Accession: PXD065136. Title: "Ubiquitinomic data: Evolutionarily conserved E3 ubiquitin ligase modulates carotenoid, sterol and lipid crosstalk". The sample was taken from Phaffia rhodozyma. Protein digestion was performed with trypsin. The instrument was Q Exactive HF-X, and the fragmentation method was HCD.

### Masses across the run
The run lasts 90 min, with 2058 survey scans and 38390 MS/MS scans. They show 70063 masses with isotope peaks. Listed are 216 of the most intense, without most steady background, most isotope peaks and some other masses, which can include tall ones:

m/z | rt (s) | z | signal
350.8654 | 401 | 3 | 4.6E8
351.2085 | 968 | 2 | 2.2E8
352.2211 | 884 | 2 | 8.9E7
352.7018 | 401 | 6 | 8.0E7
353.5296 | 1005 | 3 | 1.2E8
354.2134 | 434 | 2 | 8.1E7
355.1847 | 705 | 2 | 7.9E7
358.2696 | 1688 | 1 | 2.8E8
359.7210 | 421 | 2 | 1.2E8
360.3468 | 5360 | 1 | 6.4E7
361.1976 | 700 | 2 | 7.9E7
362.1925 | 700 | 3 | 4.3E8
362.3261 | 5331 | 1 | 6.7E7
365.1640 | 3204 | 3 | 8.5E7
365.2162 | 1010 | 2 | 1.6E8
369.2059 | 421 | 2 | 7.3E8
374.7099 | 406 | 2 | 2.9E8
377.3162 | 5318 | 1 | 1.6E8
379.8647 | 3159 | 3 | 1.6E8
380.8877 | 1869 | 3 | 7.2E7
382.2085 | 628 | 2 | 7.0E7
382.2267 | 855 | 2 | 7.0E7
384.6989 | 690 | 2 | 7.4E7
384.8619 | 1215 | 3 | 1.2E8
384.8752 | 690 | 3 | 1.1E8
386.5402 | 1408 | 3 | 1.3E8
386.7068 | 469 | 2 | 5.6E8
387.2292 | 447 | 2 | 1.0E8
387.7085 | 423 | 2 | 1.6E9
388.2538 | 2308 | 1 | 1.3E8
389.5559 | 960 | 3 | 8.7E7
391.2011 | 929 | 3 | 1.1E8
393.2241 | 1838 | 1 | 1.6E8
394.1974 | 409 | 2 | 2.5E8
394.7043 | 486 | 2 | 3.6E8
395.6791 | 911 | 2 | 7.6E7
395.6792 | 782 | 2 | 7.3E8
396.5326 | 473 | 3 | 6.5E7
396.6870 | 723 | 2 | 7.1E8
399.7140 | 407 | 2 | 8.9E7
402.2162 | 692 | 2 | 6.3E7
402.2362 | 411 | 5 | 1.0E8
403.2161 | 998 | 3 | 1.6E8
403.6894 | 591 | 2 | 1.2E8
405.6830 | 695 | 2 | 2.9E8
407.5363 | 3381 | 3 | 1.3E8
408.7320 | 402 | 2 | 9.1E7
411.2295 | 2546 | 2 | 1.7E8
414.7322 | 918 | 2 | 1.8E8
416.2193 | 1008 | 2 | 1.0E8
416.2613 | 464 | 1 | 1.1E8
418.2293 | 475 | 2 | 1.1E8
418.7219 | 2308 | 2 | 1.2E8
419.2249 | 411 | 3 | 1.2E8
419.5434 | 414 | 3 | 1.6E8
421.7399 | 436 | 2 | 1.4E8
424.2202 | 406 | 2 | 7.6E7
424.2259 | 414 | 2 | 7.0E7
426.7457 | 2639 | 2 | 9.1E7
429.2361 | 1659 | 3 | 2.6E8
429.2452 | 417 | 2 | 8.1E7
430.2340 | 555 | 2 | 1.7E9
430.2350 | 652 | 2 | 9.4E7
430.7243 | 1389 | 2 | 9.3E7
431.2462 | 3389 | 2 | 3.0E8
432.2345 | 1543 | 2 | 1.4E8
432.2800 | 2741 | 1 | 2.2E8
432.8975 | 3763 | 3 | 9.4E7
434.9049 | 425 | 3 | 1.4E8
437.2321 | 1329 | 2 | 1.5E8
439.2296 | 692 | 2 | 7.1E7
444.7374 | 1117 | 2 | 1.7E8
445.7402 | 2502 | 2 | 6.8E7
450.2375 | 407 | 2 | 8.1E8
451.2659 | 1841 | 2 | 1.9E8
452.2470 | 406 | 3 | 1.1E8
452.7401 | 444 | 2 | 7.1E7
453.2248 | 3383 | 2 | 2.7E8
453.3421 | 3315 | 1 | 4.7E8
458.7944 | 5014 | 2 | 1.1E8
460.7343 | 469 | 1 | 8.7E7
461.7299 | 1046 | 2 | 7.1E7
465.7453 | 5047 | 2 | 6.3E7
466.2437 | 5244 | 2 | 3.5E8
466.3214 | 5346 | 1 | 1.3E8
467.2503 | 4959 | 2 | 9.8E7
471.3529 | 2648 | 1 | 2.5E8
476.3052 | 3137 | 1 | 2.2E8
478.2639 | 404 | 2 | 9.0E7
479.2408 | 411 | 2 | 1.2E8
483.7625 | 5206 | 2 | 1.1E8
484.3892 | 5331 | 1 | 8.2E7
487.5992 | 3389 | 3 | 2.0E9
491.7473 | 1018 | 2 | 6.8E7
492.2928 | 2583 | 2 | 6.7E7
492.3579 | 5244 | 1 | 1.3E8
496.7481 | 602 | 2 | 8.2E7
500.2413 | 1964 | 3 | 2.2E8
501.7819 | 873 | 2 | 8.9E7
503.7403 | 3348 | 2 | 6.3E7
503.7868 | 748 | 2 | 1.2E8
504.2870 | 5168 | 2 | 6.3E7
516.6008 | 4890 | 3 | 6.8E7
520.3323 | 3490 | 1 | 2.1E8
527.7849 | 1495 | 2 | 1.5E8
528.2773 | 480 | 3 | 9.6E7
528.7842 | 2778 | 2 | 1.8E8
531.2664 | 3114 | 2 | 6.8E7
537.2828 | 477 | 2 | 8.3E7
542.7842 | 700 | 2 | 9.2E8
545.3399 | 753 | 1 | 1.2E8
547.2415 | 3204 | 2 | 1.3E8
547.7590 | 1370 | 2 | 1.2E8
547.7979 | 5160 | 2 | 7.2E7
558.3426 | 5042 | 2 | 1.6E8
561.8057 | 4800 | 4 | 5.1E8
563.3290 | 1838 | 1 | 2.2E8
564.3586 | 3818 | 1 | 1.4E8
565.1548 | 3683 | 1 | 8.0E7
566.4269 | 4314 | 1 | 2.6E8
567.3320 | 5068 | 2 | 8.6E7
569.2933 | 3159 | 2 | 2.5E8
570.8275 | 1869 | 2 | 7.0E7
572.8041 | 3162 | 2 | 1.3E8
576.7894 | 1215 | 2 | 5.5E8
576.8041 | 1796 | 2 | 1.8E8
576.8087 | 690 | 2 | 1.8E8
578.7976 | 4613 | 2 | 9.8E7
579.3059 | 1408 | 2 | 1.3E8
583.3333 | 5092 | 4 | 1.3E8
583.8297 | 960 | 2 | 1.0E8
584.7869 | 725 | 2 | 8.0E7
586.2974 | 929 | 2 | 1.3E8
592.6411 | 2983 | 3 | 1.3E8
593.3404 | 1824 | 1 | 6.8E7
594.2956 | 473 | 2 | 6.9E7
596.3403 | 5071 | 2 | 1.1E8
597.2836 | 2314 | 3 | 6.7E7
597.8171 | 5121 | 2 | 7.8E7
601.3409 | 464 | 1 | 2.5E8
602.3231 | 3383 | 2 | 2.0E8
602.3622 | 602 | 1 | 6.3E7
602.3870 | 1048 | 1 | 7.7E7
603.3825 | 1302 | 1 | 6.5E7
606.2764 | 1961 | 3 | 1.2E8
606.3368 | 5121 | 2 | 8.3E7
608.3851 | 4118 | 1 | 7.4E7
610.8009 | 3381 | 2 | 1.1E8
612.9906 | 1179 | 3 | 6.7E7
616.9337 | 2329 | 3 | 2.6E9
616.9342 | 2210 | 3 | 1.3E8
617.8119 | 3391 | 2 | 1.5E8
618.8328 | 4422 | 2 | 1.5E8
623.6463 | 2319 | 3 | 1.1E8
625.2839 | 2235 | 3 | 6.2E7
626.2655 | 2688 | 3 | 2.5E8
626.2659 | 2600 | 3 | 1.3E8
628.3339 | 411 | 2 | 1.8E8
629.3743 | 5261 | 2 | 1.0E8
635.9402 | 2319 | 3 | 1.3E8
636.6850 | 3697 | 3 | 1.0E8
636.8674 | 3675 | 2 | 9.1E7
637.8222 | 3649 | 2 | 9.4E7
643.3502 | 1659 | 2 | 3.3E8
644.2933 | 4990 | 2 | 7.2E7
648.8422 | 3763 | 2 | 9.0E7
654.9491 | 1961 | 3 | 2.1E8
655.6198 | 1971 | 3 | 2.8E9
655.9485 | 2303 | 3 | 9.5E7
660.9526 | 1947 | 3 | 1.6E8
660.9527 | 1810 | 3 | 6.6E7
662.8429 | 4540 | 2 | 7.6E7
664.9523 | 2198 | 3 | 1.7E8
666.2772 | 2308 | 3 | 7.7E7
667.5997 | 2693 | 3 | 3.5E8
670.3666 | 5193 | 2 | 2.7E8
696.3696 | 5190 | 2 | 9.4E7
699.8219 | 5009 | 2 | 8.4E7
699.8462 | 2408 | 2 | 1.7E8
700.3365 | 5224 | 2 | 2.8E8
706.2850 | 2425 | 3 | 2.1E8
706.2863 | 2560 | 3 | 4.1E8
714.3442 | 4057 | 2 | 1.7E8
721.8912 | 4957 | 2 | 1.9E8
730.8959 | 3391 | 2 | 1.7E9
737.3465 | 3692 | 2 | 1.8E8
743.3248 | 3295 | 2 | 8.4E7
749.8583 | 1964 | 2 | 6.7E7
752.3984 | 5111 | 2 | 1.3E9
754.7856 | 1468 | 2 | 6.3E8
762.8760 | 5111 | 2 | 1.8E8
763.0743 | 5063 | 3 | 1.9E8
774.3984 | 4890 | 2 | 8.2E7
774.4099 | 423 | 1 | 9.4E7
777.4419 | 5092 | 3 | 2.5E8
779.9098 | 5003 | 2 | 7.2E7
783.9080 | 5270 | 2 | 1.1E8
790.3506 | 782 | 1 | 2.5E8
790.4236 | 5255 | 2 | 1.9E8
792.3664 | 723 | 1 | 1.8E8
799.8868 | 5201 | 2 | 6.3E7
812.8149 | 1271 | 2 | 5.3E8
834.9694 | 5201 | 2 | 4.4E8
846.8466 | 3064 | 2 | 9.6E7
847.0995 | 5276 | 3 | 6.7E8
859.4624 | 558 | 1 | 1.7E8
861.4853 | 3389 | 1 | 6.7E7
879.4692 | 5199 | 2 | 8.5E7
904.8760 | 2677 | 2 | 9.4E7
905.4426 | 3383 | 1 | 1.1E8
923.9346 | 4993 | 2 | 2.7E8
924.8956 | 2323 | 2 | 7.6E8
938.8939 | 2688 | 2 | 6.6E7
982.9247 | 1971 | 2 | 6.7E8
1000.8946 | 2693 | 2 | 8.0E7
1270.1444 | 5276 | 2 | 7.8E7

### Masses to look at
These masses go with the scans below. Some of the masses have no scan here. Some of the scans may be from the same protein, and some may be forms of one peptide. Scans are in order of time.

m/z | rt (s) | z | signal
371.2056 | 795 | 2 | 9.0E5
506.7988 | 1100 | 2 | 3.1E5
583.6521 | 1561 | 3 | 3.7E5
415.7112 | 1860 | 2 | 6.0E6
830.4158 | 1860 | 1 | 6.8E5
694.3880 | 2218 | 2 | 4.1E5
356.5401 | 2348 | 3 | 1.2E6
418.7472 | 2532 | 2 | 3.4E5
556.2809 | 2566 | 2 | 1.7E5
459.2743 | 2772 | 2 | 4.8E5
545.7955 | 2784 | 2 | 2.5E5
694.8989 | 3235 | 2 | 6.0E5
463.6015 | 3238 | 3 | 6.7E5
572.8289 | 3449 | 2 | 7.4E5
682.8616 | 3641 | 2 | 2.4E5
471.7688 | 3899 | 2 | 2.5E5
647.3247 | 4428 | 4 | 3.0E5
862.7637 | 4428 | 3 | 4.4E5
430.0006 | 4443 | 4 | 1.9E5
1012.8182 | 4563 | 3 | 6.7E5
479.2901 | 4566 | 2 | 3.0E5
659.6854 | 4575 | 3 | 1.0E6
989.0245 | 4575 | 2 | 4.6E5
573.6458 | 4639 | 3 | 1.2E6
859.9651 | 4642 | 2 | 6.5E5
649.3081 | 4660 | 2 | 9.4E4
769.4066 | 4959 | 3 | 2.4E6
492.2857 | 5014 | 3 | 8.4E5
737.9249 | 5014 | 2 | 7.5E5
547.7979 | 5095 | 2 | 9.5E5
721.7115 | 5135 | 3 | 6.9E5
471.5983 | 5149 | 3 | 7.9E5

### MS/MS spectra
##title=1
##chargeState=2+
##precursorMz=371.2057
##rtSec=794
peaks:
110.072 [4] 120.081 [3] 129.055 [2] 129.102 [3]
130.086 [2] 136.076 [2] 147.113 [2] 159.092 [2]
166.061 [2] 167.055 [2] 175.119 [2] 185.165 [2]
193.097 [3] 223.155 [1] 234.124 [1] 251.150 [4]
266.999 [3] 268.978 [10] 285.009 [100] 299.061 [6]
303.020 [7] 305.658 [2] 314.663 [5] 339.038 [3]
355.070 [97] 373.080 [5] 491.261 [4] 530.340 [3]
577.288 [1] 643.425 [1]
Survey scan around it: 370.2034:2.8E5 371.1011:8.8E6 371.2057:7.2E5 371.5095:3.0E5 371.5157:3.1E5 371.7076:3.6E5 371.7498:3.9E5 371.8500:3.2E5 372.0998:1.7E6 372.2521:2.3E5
Identified fragments: no assignments
Interpretation: unknown

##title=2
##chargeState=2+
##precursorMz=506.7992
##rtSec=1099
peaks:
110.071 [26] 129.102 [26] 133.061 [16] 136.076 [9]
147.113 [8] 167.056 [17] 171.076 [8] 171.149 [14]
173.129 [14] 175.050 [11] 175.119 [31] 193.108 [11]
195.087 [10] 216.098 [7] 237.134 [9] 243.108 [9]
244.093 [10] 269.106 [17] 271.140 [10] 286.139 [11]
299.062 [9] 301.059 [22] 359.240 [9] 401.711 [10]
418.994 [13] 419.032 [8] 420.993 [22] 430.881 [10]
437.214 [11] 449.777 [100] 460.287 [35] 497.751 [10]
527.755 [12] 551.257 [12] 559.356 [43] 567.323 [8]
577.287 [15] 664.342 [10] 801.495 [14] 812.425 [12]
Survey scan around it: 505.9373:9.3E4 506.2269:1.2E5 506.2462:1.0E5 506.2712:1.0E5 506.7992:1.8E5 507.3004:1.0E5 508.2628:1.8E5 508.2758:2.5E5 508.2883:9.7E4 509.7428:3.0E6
Identified fragments: [(175.119, "y(1)"), (359.240, "y(3)"), (460.287, "y(4)"), (559.356, "y(5)"), (801.495, "y(6)"), (449.777, "y(7)++"), (437.214, "b(3)-NH3")]
Interpretation: NPK[+114.0429]VTALR
Chance of being right: 0.99
Next best: none found
Source protein: DUF3533 domain-containing protein (A0A0F7SLD2, Phaffia rhodozyma)

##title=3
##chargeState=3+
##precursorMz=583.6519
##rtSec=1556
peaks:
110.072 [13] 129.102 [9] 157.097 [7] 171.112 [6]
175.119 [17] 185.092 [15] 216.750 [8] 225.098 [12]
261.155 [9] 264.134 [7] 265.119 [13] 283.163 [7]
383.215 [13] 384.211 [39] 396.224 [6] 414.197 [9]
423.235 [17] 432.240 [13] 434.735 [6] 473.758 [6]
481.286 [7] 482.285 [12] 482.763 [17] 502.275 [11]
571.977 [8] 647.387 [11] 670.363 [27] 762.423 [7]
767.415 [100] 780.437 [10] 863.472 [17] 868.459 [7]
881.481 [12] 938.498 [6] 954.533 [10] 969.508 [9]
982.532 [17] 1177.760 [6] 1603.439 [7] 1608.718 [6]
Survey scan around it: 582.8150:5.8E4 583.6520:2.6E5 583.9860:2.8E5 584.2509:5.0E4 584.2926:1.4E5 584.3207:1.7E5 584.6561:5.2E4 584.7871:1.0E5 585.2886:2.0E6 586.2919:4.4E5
Identified fragments: [(175.119, "y(1)"), (383.215, "y(3)"), (482.285, "y(4)"), (670.363, "y(6)"), (767.415, "y(7)"), (384.211, "y(7)++"), (868.459, "y(8)"), (434.735, "y(8)++"), (969.508, "y(9)"), (481.286, "b(4)"), (780.437, "b(7)"), (881.481, "b(8)"), (982.532, "b(9)"), (762.423, "b(7)-H2O"), (863.472, "b(8)-H2O"), (432.240, "b(8)-H2O++"), (482.763, "b(9)-H2O++"), (954.533, "a(9)"), (157.097, "int. PS-CO"), (171.112, "int. VA"), (185.092, "int. PS"), (414.197, "int. NTPT"), (110.072, "imm. H")]
Interpretation: RPINTPTTTPSTVAHR
Chance of being right: 0.99
Next best: none found
Source protein: Serine/threonine kinase TIP30/CC3 (A0A0F7SJN6, Phaffia rhodozyma)

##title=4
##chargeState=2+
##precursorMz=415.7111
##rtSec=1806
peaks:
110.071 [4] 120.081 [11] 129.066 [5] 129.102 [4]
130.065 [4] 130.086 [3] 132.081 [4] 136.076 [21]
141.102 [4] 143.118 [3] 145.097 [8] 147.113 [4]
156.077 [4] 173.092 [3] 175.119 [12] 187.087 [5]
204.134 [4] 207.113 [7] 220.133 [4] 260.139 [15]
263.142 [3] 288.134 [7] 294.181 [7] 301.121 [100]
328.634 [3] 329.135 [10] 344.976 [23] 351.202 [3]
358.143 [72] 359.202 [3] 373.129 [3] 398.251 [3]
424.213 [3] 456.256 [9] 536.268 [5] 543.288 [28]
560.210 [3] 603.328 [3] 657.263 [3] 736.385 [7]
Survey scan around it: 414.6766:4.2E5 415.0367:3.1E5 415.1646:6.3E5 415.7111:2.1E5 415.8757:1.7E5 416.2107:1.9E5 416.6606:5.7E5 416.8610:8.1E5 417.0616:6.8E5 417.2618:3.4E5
Identified fragments: [(175.119, "y(1)"), (359.202, "y(3)"), (456.256, "y(4)"), (543.288, "y(5)"), (288.134, "b(2)"), (263.142, "y(5)-H2O++"), (260.139, "a(2)")]
Interpretation: TWSPPSR
Chance of being right: 0.98
Next best: none found
Source protein: Predicted dioxygenase (A0A0F7SMH8, Phaffia rhodozyma)

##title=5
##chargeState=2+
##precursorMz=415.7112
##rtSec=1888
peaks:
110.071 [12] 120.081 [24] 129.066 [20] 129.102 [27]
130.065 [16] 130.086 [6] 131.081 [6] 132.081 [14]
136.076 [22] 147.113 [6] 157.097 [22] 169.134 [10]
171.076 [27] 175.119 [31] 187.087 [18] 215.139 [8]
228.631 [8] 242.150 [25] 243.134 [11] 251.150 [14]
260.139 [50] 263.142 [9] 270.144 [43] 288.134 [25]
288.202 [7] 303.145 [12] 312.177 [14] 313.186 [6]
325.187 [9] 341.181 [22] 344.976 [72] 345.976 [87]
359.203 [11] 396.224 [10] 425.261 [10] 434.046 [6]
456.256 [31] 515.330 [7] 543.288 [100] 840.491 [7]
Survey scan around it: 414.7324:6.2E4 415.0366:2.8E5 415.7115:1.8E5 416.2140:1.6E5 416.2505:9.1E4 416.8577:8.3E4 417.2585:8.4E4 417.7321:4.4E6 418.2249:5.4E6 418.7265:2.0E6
Same precursor as scan 4. The peaks in common include that scan's b(2), y(1), y(3), y(4) and y(5).
Identified fragments: [(175.119, "y(1)"), (359.203, "y(3)"), (456.256, "y(4)"), (228.631, "y(4)++"), (543.288, "y(5)"), (288.134, "b(2)"), (263.142, "y(5)-H2O++"), (260.139, "a(2)")]
Interpretation: TWSPPSR
Chance of being right: 0.95
Next best: none found
Source protein: Predicted dioxygenase (A0A0F7SMH8, Phaffia rhodozyma)

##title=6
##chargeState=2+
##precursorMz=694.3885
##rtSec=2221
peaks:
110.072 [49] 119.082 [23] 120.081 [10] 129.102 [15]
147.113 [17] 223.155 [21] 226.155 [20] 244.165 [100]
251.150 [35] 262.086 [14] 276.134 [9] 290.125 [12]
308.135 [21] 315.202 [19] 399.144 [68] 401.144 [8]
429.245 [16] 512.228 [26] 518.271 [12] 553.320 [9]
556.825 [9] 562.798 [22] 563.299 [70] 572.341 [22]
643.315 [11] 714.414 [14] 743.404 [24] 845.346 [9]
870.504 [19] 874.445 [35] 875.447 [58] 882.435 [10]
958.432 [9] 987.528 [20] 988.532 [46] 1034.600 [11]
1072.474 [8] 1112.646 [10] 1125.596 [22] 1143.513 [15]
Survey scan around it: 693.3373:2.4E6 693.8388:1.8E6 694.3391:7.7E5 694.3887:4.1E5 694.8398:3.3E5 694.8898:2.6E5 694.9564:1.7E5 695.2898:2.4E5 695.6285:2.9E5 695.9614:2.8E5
Identified fragments: [(147.113, "y(1)"), (244.165, "y(2)"), (714.414, "y(5)"), (1112.646, "y(8)"), (556.825, "y(8)++"), (276.134, "b(3)"), (129.102, "y(1)-H2O"), (226.155, "y(2)-H2O"), (120.081, "imm. F")]
Interpretation: AGFWLVK[+114.0429]DLPK
Chance of being right: 0.55
Next best: another sequence or form (0.45)
Source protein: mRNA splicing factor (A0A0F7SK54, Phaffia rhodozyma), if the peptide is right

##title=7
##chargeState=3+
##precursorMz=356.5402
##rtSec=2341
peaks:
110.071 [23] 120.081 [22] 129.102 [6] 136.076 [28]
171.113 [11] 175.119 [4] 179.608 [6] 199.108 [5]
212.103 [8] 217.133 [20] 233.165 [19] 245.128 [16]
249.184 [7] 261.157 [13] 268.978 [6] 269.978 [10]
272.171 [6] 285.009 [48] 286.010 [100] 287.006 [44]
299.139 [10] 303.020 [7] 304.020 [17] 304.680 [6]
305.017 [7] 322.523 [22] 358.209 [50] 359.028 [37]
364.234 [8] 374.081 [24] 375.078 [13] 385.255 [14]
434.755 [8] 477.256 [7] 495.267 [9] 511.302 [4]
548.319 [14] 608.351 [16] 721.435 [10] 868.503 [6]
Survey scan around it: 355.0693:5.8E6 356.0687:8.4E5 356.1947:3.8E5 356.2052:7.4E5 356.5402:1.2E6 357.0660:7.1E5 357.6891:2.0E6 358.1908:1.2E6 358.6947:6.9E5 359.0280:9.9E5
Identified fragments: no assignments
Interpretation: no confident match

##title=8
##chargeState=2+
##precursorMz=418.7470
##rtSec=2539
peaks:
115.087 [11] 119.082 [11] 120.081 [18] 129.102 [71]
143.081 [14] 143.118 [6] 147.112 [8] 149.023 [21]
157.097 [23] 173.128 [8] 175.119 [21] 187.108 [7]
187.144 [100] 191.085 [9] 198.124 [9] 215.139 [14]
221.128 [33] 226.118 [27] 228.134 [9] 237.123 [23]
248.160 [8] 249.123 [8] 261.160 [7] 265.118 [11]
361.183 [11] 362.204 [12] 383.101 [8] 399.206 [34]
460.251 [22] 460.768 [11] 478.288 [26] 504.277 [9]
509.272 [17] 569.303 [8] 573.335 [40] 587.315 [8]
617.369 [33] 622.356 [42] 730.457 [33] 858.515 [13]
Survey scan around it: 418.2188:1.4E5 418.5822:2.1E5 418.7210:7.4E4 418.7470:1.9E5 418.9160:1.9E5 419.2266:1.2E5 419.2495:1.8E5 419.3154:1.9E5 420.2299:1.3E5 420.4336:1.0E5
Identified fragments: [(147.112, "y(1)"), (248.160, "y(2)"), (362.204, "y(3)"), (509.272, "y(4)"), (622.356, "y(5)"), (215.139, "b(2)"), (129.102, "y(1)-H2O"), (187.144, "a(2)"), (120.081, "imm. F")]
Interpretation: TIIFNTK
Chance of being right: 0.95
Next best: none found
Source protein: DUF3533 domain-containing protein (A0A0F7SLD2, Phaffia rhodozyma)

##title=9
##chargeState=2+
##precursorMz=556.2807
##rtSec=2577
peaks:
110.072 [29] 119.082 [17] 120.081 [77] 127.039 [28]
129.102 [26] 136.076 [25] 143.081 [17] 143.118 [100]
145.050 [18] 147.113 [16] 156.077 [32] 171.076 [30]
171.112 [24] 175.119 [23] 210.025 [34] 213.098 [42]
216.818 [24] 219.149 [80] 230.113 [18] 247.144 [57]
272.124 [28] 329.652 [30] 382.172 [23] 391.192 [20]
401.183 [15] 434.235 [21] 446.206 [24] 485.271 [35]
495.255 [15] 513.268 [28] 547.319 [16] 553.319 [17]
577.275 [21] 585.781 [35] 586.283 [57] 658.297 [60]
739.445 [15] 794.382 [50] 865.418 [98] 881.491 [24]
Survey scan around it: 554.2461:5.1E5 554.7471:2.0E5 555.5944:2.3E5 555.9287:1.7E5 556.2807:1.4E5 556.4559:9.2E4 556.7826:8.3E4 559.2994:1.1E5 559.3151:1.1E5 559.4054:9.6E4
Identified fragments: [(175.119, "y(1)"), (434.235, "y(4)"), (547.319, "y(5)"), (794.382, "y(7)"), (865.418, "y(8)"), (247.144, "b(2)"), (219.149, "a(2)"), (120.081, "imm. F")]
Interpretation: VFASC[+57.0215]LGTTR
Chance of being right: 0.99
Next best: none found
Source protein: Serine/threonine kinase TIP30/CC3 (A0A0F7SJN6, Phaffia rhodozyma)

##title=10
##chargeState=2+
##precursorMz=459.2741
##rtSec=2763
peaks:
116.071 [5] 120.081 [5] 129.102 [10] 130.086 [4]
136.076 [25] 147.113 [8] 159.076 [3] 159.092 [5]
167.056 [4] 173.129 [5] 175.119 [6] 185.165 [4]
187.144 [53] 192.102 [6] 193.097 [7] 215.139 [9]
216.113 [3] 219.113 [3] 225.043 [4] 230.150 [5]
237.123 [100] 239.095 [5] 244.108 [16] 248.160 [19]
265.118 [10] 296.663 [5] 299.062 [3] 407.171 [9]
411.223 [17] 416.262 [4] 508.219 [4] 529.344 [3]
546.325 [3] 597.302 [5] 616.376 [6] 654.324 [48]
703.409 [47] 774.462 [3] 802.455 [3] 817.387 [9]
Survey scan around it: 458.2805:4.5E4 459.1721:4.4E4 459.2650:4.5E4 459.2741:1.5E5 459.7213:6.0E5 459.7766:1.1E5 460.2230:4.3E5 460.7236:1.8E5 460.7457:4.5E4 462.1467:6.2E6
Identified fragments: [(175.119, "y(1)"), (416.262, "y(3)"), (529.344, "y(4)"), (616.376, "y(5)"), (703.409, "y(6)"), (215.139, "b(2)"), (187.144, "a(2)")]
Interpretation: TLSSIQLR
Chance of being right: 0.99
Next best: none found
Source protein: Conserved oligomeric Golgi complex subunit 1 (A0A0F7SR60, Phaffia rhodozyma)

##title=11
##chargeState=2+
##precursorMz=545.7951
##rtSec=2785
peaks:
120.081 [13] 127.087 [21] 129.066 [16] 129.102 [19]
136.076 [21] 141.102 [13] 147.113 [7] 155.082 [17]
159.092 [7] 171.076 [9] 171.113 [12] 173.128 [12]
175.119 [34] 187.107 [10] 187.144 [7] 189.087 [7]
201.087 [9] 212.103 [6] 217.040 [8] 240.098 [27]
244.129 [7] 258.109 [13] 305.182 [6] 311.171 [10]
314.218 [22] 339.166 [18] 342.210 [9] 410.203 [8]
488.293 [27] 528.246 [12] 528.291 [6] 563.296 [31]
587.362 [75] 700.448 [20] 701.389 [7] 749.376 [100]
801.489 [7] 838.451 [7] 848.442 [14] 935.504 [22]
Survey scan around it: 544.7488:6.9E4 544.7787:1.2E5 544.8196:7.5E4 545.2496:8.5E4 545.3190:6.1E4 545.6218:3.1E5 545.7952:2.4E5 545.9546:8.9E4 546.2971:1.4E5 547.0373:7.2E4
Identified fragments: [(175.119, "y(1)"), (563.296, "y(5)"), (749.376, "y(6)"), (848.442, "y(7)"), (342.210, "b(2)"), (528.291, "b(3)"), (314.218, "a(2)"), (159.092, "imm. W")]
Interpretation: K[+114.0429]VWGMISR
Chance of being right: 0.99
Next best: none found
Source protein: Mitochondrial substrate/solute carrier (A0A0F7SQU8, Phaffia rhodozyma)

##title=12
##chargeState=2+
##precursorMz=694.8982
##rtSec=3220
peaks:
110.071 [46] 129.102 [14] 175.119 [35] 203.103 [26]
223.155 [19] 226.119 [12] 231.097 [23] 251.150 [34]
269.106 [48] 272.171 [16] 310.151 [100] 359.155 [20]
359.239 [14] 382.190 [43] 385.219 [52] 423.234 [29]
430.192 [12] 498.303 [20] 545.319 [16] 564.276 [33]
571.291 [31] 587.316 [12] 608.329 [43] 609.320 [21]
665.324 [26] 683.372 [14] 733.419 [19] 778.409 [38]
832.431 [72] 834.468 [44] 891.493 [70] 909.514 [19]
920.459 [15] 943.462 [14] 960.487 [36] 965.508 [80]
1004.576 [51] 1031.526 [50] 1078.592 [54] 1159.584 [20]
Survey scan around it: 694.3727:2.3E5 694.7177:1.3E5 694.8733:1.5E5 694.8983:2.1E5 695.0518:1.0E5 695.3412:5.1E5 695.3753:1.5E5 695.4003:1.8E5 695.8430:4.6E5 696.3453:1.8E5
Identified fragments: [(175.119, "y(1)"), (564.276, "y(4)"), (665.324, "y(5)"), (778.409, "y(6)"), (891.493, "y(7)"), (1004.576, "y(8)"), (385.219, "b(3)"), (498.303, "b(4)")]
Interpretation: AAK[+114.0429]IILTPYER
Chance of being right: 0.99
Next best: none found
Source protein: Mitochondrial substrate/solute carrier (A0A0F7SQU8, Phaffia rhodozyma)
Likely co-fragmented peptide: TAHLMTSVSSVVR [z=2] - b(3) 310.151, b(4) 423.234, y(7) 733.419, y(8) 834.468, y(9) 965.508, y(10) 1078.592

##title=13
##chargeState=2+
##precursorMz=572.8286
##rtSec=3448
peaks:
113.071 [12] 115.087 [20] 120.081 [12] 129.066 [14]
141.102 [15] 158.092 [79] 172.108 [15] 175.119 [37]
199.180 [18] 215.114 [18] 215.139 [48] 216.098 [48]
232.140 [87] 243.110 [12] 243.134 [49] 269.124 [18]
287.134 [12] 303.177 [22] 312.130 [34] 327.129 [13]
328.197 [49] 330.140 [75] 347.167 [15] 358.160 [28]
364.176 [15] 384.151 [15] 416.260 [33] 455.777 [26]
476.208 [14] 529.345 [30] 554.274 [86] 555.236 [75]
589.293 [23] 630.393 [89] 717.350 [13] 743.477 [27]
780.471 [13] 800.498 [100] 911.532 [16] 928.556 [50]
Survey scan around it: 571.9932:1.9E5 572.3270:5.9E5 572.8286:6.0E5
Identified fragments: [(175.119, "y(1)"), (303.177, "y(2)"), (416.260, "y(3)"), (529.345, "y(4)"), (630.393, "y(5)"), (743.477, "y(6)"), (800.498, "y(7)"), (928.556, "y(8)"), (216.098, "b(2)"), (158.092, "y(1)-NH3"), (911.532, "y(8)-NH3"), (455.777, "y(8)-H2O++"), (327.129, "b(3)-NH3"), (384.151, "b(4)-NH3"), (215.114, "int. NQ-CO"), (215.139, "int. LT"), (243.110, "int. NQ")]
Interpretation: TNQGLTLLQR isolated at M+1
Chance of being right: 0.99
Next best: none found
Source protein: Uncharacterized conserved protein, contains WD40 repeats (A0A0F7SMI6, Phaffia rhodozyma)

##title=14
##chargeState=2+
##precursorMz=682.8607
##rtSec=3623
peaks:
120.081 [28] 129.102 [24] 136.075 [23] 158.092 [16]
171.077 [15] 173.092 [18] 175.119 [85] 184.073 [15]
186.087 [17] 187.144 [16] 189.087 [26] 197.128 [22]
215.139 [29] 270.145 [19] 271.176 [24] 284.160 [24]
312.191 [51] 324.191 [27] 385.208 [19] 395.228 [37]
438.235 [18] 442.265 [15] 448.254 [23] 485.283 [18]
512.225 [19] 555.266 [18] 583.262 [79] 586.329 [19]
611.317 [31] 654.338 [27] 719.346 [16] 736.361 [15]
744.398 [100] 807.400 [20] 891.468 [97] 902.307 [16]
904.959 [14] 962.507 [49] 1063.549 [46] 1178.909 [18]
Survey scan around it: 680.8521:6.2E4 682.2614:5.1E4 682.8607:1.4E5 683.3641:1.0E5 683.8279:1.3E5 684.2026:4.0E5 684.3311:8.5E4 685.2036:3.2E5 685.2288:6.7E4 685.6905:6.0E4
Identified fragments: [(175.119, "y(1)"), (485.283, "y(5)"), (586.329, "y(6)"), (744.398, "y(8)"), (891.468, "y(9)"), (962.507, "y(10)"), (1063.549, "y(11)"), (189.087, "b(2)"), (158.092, "y(1)-NH3"), (171.077, "b(2)-H2O"), (284.160, "b(3)-H2O"), (385.208, "b(4)-H2O"), (173.092, "int. TA"), (187.144, "int. TL-CO"), (197.128, "int. PV"), (215.139, "int. TL"), (120.081, "imm. F")]
Interpretation: STLTAFGTTGGPVR
Chance of being right: 0.99
Next best: none found
Source protein: Uncharacterized conserved protein, contains WD40 repeats (A0A0F7SMI6, Phaffia rhodozyma)

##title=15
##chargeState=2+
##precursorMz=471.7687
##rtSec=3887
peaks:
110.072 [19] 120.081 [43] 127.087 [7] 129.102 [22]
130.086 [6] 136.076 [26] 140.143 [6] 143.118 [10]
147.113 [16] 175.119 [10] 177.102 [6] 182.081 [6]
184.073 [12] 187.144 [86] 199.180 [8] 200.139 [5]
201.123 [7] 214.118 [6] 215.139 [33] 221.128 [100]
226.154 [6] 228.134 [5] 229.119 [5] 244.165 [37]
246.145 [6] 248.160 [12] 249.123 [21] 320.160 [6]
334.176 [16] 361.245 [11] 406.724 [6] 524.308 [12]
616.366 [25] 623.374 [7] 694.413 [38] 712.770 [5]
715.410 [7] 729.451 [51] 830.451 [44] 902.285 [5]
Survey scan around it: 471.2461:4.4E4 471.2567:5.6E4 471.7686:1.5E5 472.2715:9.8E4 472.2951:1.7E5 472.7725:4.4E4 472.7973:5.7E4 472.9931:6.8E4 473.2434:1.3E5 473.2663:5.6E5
Identified fragments: [(147.113, "y(1)"), (248.160, "y(2)"), (361.245, "y(3)"), (524.308, "y(4)"), (623.374, "y(5)"), (694.413, "y(6)"), (249.123, "b(2)"), (320.160, "b(3)"), (129.102, "y(1)-H2O"), (130.086, "y(1)-NH3"), (221.128, "a(2)"), (334.176, "int. AVY"), (120.081, "imm. F"), (136.076, "imm. Y")]
Interpretation: TFAVYLTK
Chance of being right: 0.99
Next best: none found
Source protein: Uncharacterized protein (A0A0F7SF16, Phaffia rhodozyma)

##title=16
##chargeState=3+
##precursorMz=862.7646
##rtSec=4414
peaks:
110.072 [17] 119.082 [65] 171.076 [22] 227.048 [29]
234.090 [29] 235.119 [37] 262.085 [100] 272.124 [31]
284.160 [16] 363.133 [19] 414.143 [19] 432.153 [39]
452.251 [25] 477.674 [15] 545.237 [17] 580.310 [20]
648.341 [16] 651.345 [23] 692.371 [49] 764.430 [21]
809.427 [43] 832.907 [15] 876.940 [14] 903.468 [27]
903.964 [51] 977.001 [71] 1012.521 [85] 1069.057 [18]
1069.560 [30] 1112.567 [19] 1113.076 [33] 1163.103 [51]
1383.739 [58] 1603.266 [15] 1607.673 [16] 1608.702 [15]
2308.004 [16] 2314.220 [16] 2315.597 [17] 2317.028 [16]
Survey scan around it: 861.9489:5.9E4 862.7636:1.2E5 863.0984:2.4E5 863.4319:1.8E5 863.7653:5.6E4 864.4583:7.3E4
Identified fragments: [(452.251, "y(4)"), (580.310, "y(5)"), (651.345, "y(6)"), (764.430, "y(7)"), (1383.739, "y(13)"), (692.371, "y(13)++"), (809.427, "y(15)++"), (903.468, "y(17)++"), (977.001, "y(18)++"), (1012.521, "y(19)++"), (1069.057, "y(20)++"), (1163.103, "y(22)++"), (262.085, "b(2)"), (363.133, "b(3)"), (432.153, "b(4)-H2O"), (545.237, "b(5)-H2O"), (234.090, "a(2)"), (235.119, "int. PH"), (110.072, "imm. H"), (903.964, "y(17)++ isotope"), (1069.560, "y(20)++ isotope")]
Interpretation: TC[+57.0215]TSLAFSTPHPGQSHLLAQGFTK
Chance of being right: 0.99
Next best: none found
Source protein: Uncharacterized conserved protein, contains WD40 repeats (A0A0F7SMI6, Phaffia rhodozyma)

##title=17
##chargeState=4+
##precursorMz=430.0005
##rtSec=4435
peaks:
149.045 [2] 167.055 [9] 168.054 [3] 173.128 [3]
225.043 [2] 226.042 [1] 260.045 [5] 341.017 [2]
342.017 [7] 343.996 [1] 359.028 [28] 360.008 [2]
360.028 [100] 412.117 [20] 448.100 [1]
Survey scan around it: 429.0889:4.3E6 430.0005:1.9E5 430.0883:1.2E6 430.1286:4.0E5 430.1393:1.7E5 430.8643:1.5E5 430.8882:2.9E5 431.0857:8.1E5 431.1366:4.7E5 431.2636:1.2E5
Identified fragments: [(173.128, "a(2)")]
Interpretation: SIVTPHLLPWSPK[+114.0429]K
Chance of being right: 0.30
Next best: SIVTPHLLPWSPKK[+114.0429] (0.30); another sequence or form (0.40)
Source protein: Mitochondrial substrate/solute carrier (A0A0F7SQU8, Phaffia rhodozyma), if the peptide is right

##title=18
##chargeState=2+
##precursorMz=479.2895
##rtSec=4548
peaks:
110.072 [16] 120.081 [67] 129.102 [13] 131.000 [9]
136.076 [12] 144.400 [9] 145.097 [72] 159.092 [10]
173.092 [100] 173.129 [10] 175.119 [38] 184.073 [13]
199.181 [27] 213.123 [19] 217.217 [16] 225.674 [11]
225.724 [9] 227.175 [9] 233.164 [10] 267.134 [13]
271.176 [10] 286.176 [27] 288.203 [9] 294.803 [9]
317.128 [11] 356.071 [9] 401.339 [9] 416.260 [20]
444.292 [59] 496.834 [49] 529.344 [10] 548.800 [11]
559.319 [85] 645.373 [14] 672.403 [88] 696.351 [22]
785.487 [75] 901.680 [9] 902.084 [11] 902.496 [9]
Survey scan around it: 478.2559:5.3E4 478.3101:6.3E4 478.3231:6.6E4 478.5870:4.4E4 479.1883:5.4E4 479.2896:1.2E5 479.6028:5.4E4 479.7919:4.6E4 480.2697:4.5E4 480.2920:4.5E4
Identified fragments: [(175.119, "y(1)"), (288.203, "y(2)"), (444.292, "y(4)"), (559.319, "y(5)"), (672.403, "y(6)"), (785.487, "y(7)"), (173.092, "b(2)"), (286.176, "b(3)"), (271.176, "y(2)-NH3"), (145.097, "a(2)"), (199.181, "int. LL-CO"), (227.175, "int. LL")]
Interpretation: TALLDGVLR
Chance of being right: 0.99
Next best: none found
Source protein: Conserved oligomeric Golgi complex subunit 1 (A0A0F7SR60, Phaffia rhodozyma)

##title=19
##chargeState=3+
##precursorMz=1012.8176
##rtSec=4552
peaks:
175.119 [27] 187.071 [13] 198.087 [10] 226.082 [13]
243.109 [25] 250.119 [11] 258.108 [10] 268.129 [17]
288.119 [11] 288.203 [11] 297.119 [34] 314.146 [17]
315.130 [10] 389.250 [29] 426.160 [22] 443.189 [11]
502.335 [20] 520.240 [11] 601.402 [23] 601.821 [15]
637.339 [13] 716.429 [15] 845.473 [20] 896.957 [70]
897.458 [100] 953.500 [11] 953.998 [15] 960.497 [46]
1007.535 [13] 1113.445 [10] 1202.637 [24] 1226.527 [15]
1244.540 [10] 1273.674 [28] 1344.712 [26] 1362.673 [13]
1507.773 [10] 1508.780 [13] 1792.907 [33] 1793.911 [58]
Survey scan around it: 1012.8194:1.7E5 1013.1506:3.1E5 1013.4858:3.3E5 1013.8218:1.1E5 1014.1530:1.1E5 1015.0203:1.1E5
Identified fragments: [(175.119, "y(1)"), (288.203, "y(2)"), (389.250, "y(3)"), (502.335, "y(4)"), (601.402, "y(5)"), (716.429, "y(6)"), (845.473, "y(7)"), (960.497, "y(8)"), (1202.637, "y(9)"), (601.821, "y(9)++"), (1273.674, "y(10)"), (637.339, "y(10)++"), (1344.712, "y(11)"), (1507.773, "y(12)"), (1792.907, "y(15)"), (896.957, "y(15)++"), (953.500, "y(16)++"), (243.109, "b(2)"), (314.146, "b(3)"), (443.189, "b(4)"), (1244.540, "b(12)"), (226.082, "b(2)-NH3"), (297.119, "b(3)-NH3"), (426.160, "b(4)-NH3"), (1113.445, "b(11)-H2O"), (1226.527, "b(12)-H2O"), (187.071, "int. EG"), (258.108, "int. EQ"), (288.119, "int. TGE"), (315.130, "int. NAE"), (520.240, "int. PSTYA"), (897.458, "y(15)++ isotope"), (953.998, "y(16)++ isotope"), (1508.780, "y(12) isotope"), (1793.911, "y(15) isotope")]
Interpretation: QNAEGEQSTGEIPSTYAAK[+114.0429]DEDVITLR
Chance of being right: 0.99
Next best: none found
Source protein: Mitochondrial substrate/solute carrier (A0A0F7SQU8, Phaffia rhodozyma)

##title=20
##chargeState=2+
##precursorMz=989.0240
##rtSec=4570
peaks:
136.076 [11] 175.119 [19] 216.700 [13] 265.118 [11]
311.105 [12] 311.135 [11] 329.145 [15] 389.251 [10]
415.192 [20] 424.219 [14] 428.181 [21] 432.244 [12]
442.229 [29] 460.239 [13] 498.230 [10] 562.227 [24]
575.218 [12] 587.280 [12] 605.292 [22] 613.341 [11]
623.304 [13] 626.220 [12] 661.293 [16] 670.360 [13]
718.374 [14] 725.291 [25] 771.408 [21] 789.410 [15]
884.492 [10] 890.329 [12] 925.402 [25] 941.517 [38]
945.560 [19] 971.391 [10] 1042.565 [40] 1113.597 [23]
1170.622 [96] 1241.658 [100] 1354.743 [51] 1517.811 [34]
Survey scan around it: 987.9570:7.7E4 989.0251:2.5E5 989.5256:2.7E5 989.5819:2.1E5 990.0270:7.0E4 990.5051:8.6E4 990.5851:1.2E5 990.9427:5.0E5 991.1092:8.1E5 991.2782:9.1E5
Identified fragments: [(175.119, "y(1)"), (389.251, "y(3)"), (613.341, "y(5)"), (670.360, "y(6)"), (771.408, "y(7)"), (884.492, "y(8)"), (941.517, "y(9)"), (1042.565, "y(10)"), (1113.597, "y(11)"), (1170.622, "y(12)"), (1241.658, "y(13)"), (1354.743, "y(14)"), (1517.811, "y(15)"), (460.239, "b(5)"), (623.304, "b(6)"), (329.145, "b(4)-H2O"), (442.229, "b(5)-H2O"), (605.292, "b(6)-H2O"), (718.374, "b(7)-H2O"), (789.410, "b(8)-H2O"), (432.244, "a(5)"), (136.076, "imm. Y")]
Interpretation: TGTSLYLAGATGLTGSHTLR
Chance of being right: 0.99
Next best: none found
Source protein: Serine/threonine kinase TIP30/CC3 (A0A0F7SJN6, Phaffia rhodozyma)

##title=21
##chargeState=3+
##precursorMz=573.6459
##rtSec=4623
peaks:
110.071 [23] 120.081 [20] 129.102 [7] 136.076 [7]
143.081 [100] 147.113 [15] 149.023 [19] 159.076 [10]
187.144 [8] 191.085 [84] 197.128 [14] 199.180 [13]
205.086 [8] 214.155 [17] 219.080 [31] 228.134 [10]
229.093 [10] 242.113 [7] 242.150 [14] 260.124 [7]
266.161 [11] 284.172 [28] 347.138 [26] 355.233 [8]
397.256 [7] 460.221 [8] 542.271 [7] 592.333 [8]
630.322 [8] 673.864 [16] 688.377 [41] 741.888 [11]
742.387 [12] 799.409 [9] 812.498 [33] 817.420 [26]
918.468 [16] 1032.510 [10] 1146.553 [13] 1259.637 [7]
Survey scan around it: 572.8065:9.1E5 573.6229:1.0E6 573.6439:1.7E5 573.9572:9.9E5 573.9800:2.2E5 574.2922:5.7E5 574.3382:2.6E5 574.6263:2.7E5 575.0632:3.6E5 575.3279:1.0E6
Identified fragments: [(812.498, "y(7)"), (592.333, "y(10)++"), (673.864, "y(11)++"), (159.076, "b(2)"), (260.124, "b(3)"), (242.113, "b(3)-H2O"), (110.071, "imm. H"), (120.081, "imm. F"), (136.076, "imm. Y")]
Interpretation: TGTLYFSHPLQVVTR
Chance of being right: 0.90
Next best: none found
Source protein: mRNA splicing factor (A0A0F7SK54, Phaffia rhodozyma)

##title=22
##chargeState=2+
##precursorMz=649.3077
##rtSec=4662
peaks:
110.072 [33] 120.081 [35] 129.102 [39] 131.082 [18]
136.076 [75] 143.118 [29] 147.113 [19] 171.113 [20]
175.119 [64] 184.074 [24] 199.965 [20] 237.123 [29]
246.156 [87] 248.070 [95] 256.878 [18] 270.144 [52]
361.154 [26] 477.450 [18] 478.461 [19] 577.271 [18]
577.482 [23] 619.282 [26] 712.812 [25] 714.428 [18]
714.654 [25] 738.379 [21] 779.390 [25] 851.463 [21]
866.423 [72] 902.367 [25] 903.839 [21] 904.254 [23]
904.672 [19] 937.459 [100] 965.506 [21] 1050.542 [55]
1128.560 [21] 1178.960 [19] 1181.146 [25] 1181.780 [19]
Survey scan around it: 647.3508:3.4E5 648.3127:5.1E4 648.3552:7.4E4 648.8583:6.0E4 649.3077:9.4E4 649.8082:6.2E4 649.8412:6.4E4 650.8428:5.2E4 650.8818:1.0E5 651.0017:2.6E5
Identified fragments: [(175.119, "y(1)"), (779.390, "y(6)"), (866.423, "y(7)"), (937.459, "y(8)"), (1050.542, "y(9)"), (248.070, "b(2)"), (361.154, "b(3)")]
Interpretation: SC[+57.0215]LASC[+57.0215]MSLLR
Chance of being right: 0.99
Next best: none found
Source protein: Anaphase-promoting complex subunit 5 (A0A0F7SPU8, Phaffia rhodozyma)

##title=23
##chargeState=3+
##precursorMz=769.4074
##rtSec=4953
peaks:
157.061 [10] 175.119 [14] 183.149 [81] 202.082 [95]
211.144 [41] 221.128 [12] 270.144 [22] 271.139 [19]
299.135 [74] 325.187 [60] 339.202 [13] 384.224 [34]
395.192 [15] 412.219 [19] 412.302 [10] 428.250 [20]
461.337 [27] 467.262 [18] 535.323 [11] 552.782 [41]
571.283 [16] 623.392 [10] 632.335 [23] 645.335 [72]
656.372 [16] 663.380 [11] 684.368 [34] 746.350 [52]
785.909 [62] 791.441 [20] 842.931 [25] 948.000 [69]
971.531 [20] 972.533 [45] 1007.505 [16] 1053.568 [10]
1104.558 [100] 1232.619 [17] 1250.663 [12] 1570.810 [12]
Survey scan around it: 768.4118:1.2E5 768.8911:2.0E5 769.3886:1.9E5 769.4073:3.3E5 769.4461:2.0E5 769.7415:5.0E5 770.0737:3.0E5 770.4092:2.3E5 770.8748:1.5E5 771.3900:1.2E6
Identified fragments: [(175.119, "y(1)"), (645.335, "y(5)"), (1007.505, "y(9)"), (1104.558, "y(10)"), (552.782, "y(10)++"), (1232.619, "y(11)"), (1570.810, "y(14)"), (785.909, "y(14)++"), (842.931, "y(15)++"), (948.000, "y(17)++"), (202.082, "b(2)"), (299.135, "b(3)"), (412.219, "b(4)"), (395.192, "b(4)-NH3"), (271.139, "a(3)"), (384.224, "a(4)"), (183.149, "int. PL-CO"), (211.144, "int. PL"), (325.187, "int. NPL"), (339.202, "int. PLQ"), (467.262, "int. PLQQ"), (535.323, "int. PLPIN"), (663.380, "int. PINPLQ")]
Interpretation: SNPLPINPLQQPPAGHPPFER
Chance of being right: 0.99
Next best: none found
Source protein: Predicted dioxygenase (A0A0F7SMH8, Phaffia rhodozyma)

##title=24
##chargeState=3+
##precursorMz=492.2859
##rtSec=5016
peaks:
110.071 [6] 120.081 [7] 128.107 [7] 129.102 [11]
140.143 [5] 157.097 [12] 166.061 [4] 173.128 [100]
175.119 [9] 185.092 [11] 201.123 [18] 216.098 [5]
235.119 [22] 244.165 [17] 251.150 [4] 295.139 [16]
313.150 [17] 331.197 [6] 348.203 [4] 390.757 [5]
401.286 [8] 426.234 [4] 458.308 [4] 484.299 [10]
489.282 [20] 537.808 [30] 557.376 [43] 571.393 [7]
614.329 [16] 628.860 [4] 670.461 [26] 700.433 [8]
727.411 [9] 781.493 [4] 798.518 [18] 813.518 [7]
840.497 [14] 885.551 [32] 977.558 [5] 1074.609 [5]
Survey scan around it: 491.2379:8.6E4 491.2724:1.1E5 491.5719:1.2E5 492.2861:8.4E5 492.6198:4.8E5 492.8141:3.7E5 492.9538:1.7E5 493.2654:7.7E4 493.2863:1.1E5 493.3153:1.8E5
Identified fragments: [(244.165, "y(2)"), (331.197, "y(3)"), (614.329, "y(5)"), (727.411, "y(6)"), (840.497, "y(7)"), (977.558, "y(8)"), (489.282, "y(8)++"), (1074.609, "y(9)"), (537.808, "y(9)++"), (201.123, "b(2)"), (129.102, "y(1)-H2O"), (157.097, "y(3)-H2O++"), (628.860, "y(11)-H2O++"), (173.128, "a(2)"), (185.092, "int. SP"), (235.119, "int. PH"), (251.150, "int. HL"), (348.203, "int. PHL"), (110.071, "imm. H")]
Interpretation: SIVTPHLLPWSPK
Chance of being right: 0.99
Next best: none found
Source protein: Mitochondrial substrate/solute carrier (A0A0F7SQU8, Phaffia rhodozyma)

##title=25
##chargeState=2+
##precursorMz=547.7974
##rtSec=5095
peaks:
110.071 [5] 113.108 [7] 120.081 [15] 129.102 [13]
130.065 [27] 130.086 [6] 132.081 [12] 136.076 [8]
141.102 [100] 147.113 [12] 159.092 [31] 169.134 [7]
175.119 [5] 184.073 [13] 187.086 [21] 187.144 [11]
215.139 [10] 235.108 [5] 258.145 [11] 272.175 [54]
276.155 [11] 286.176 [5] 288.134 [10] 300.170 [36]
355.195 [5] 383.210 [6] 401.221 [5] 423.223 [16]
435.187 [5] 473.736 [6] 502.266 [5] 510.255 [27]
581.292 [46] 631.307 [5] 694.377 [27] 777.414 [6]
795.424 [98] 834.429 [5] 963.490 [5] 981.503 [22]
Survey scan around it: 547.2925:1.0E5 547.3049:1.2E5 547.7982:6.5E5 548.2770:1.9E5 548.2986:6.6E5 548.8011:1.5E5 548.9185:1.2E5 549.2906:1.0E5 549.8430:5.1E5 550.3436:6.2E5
Identified fragments: [(147.113, "y(1)"), (276.155, "y(2)"), (423.223, "y(3)"), (510.255, "y(4)"), (581.292, "y(5)"), (694.377, "y(6)"), (795.424, "y(7)"), (981.503, "y(8)"), (300.170, "b(2)"), (401.221, "b(3)"), (129.102, "y(1)-H2O"), (130.086, "y(1)-NH3"), (258.145, "y(2)-H2O"), (777.414, "y(7)-H2O"), (963.490, "y(8)-H2O"), (383.210, "b(3)-H2O"), (272.175, "a(2)"), (187.144, "int. TI-CO"), (215.139, "int. TI"), (235.108, "int. SF"), (286.176, "int. TIA"), (288.134, "int. WT"), (435.187, "int. ASFE"), (120.081, "imm. F"), (159.092, "imm. W")]
Interpretation: IWTIASFEK
Chance of being right: 0.99
Next best: none found
Source protein: Predicted dioxygenase (A0A0F7SMH8, Phaffia rhodozyma)

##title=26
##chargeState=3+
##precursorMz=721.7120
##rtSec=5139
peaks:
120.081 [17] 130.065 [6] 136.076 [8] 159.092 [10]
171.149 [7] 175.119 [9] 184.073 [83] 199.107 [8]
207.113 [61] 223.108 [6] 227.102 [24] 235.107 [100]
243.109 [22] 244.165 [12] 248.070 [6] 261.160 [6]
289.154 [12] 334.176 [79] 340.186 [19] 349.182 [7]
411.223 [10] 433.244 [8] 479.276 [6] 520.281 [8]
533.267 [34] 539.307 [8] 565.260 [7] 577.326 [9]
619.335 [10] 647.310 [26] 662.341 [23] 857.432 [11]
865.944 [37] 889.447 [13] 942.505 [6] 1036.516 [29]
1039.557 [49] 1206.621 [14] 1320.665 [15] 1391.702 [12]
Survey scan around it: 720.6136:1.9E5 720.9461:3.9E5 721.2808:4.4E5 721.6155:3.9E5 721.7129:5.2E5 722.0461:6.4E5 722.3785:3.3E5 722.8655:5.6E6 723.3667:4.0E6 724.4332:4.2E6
Identified fragments: [(175.119, "y(1)"), (349.182, "y(3)"), (533.267, "y(5)"), (647.310, "y(6)"), (889.447, "y(7)"), (1036.516, "y(8)"), (1206.621, "y(10)"), (1320.665, "y(11)"), (1391.702, "y(12)"), (865.944, "y(15)++"), (235.107, "b(2)"), (334.176, "b(3)"), (433.244, "b(4)"), (857.432, "y(15)-NH3++"), (207.113, "a(2)"), (199.107, "int. PE-CO"), (227.102, "int. PE"), (243.109, "int. ANG"), (261.160, "int. IF"), (340.186, "int. PEL"), (411.223, "int. PELA"), (120.081, "imm. F")]
Interpretation: SFVVPELANGIFK[+114.0429]NPSSSR
Chance of being right: 0.99
Next best: none found
Source protein: Mitochondrial substrate/solute carrier (A0A0F7SQU8, Phaffia rhodozyma)

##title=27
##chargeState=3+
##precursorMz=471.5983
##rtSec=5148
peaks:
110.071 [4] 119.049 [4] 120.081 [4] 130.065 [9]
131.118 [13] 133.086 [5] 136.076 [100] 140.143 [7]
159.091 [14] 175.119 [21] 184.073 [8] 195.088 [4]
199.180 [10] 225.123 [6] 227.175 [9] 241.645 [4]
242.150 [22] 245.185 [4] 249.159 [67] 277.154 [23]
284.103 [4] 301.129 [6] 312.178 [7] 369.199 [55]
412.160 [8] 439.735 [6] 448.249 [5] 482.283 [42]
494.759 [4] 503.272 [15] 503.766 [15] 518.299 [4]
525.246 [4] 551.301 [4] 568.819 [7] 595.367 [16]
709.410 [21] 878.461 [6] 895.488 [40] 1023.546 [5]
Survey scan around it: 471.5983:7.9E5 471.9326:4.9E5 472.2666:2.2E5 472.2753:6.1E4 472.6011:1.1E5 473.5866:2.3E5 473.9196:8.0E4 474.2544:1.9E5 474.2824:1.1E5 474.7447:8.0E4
Identified fragments: [(175.119, "y(1)"), (312.178, "y(2)"), (369.199, "y(3)"), (482.283, "y(4)"), (241.645, "y(4)++"), (595.367, "y(5)"), (709.410, "y(6)"), (895.488, "y(7)"), (448.249, "y(7)++"), (1023.546, "y(8)"), (568.819, "y(9)++"), (277.154, "b(2)"), (518.299, "b(4)"), (878.461, "y(7)-NH3"), (439.735, "y(7)-NH3++"), (503.766, "y(8)-NH3++"), (249.159, "a(2)"), (195.088, "int. GH"), (199.180, "int. LL-CO"), (227.175, "int. LL"), (242.150, "int. LQ"), (301.129, "int. WN"), (110.071, "imm. H"), (136.076, "imm. Y"), (159.091, "imm. W")]
Interpretation: YLLQWNLLGHR
Chance of being right: 0.99
Next best: none found
Source protein: Uncharacterized conserved protein, contains WD40 repeats (A0A0F7SMI6, Phaffia rhodozyma)

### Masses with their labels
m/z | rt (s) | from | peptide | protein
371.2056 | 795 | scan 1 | no label | -
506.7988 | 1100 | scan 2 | NPK[+114.0429]VTALR | DUF3533 domain-containing protein (A0A0F7SLD2)
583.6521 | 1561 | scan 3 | RPINTPTTTPSTVAHR | Serine/threonine kinase TIP30/CC3 (A0A0F7SJN6)
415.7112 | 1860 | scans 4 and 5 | TWSPPSR | Predicted dioxygenase (A0A0F7SMH8)
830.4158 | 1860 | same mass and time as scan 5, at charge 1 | TWSPPSR | Predicted dioxygenase (A0A0F7SMH8)
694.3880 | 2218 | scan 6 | AGFWLVK[+114.0429]DLPK (uncertain) | mRNA splicing factor (A0A0F7SK54), if the peptide is right
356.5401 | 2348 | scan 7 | no label | -
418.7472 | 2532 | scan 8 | TIIFNTK | DUF3533 domain-containing protein (A0A0F7SLD2)
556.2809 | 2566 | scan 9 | VFASC[+57.0215]LGTTR | Serine/threonine kinase TIP30/CC3 (A0A0F7SJN6)
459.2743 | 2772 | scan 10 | TLSSIQLR | Conserved oligomeric Golgi complex subunit 1 (A0A0F7SR60)
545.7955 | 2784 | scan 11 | K[+114.0429]VWGMISR | Mitochondrial substrate/solute carrier (A0A0F7SQU8)
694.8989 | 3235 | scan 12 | AAK[+114.0429]IILTPYER | Mitochondrial substrate/solute carrier (A0A0F7SQU8)
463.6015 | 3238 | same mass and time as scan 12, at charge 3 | AAK[+114.0429]IILTPYER | Mitochondrial substrate/solute carrier (A0A0F7SQU8)
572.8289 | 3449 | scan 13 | TNQGLTLLQR isolated at M+1 | Uncharacterized conserved protein, contains WD40 repeats (A0A0F7SMI6)
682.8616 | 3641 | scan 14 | STLTAFGTTGGPVR | Uncharacterized conserved protein, contains WD40 repeats (A0A0F7SMI6)
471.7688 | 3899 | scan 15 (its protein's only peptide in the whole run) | TFAVYLTK | Uncharacterized protein (A0A0F7SF16) (rests on one peptide)
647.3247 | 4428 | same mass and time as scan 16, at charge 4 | TC[+57.0215]TSLAFSTPHPGQSHLLAQGFTK | Uncharacterized conserved protein, contains WD40 repeats (A0A0F7SMI6)
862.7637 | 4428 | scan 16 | TC[+57.0215]TSLAFSTPHPGQSHLLAQGFTK | Uncharacterized conserved protein, contains WD40 repeats (A0A0F7SMI6)
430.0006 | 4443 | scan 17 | SIVTPHLLPWSPK[+114.0429]K (only a guess) | Mitochondrial substrate/solute carrier (A0A0F7SQU8), if the peptide is right
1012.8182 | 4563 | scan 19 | QNAEGEQSTGEIPSTYAAK[+114.0429]DEDVITLR | Mitochondrial substrate/solute carrier (A0A0F7SQU8)
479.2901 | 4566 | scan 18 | TALLDGVLR | Conserved oligomeric Golgi complex subunit 1 (A0A0F7SR60)
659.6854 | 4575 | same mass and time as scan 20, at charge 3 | TGTSLYLAGATGLTGSHTLR | Serine/threonine kinase TIP30/CC3 (A0A0F7SJN6)
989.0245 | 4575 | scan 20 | TGTSLYLAGATGLTGSHTLR | Serine/threonine kinase TIP30/CC3 (A0A0F7SJN6)
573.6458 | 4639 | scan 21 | TGTLYFSHPLQVVTR | mRNA splicing factor (A0A0F7SK54)
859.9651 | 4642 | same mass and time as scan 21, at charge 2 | TGTLYFSHPLQVVTR | mRNA splicing factor (A0A0F7SK54)
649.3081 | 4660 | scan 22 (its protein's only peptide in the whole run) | SC[+57.0215]LASC[+57.0215]MSLLR | Anaphase-promoting complex subunit 5 (A0A0F7SPU8) (rests on one peptide)
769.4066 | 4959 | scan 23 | SNPLPINPLQQPPAGHPPFER | Predicted dioxygenase (A0A0F7SMH8)
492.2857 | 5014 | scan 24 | SIVTPHLLPWSPK | Mitochondrial substrate/solute carrier (A0A0F7SQU8)
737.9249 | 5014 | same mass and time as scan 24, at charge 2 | SIVTPHLLPWSPK | Mitochondrial substrate/solute carrier (A0A0F7SQU8)
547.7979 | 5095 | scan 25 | IWTIASFEK | Predicted dioxygenase (A0A0F7SMH8)
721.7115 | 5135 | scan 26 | SFVVPELANGIFK[+114.0429]NPSSSR | Mitochondrial substrate/solute carrier (A0A0F7SQU8)
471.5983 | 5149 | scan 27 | YLLQWNLLGHR | Uncharacterized conserved protein, contains WD40 repeats (A0A0F7SMI6)

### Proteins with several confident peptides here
- Scans 2 and 8: 2 peptides of DUF3533 domain-containing protein (A0A0F7SLD2, Phaffia rhodozyma). These scans cover residues 27-34 and 401-407 of its 452 residues.
- Scans 3, 9 and 20: 3 peptides of Serine/threonine kinase TIP30/CC3 (A0A0F7SJN6, Phaffia rhodozyma). These scans cover residues 2-21, 37-52 and 83-92 of its 234 residues.
- Scans 4, 5, 23 and 25: 3 peptides of Predicted dioxygenase (A0A0F7SMH8, Phaffia rhodozyma). These scans cover residues 423-431, 446-466 and 609-615 of its 784 residues.
- Scans 10 and 18: 2 peptides of Conserved oligomeric Golgi complex subunit 1 (A0A0F7SR60, Phaffia rhodozyma). These scans cover residues 725-733 and 950-957 of its 1086 residues.
- Scans 11, 12, 19, 24 and 26: 5 peptides of Mitochondrial substrate/solute carrier (A0A0F7SQU8, Phaffia rhodozyma). These scans cover residues 45-52, 127-139, 141-151, 183-201 and 242-268 of its 311 residues. Scan 17 may belong here too.
- Scans 13, 14, 16 and 27: 4 peptides of Uncharacterized conserved protein, contains WD40 repeats (A0A0F7SMI6, Phaffia rhodozyma). These scans cover residues 108-131, 317-330, 894-903 and 942-952 of its 1097 residues.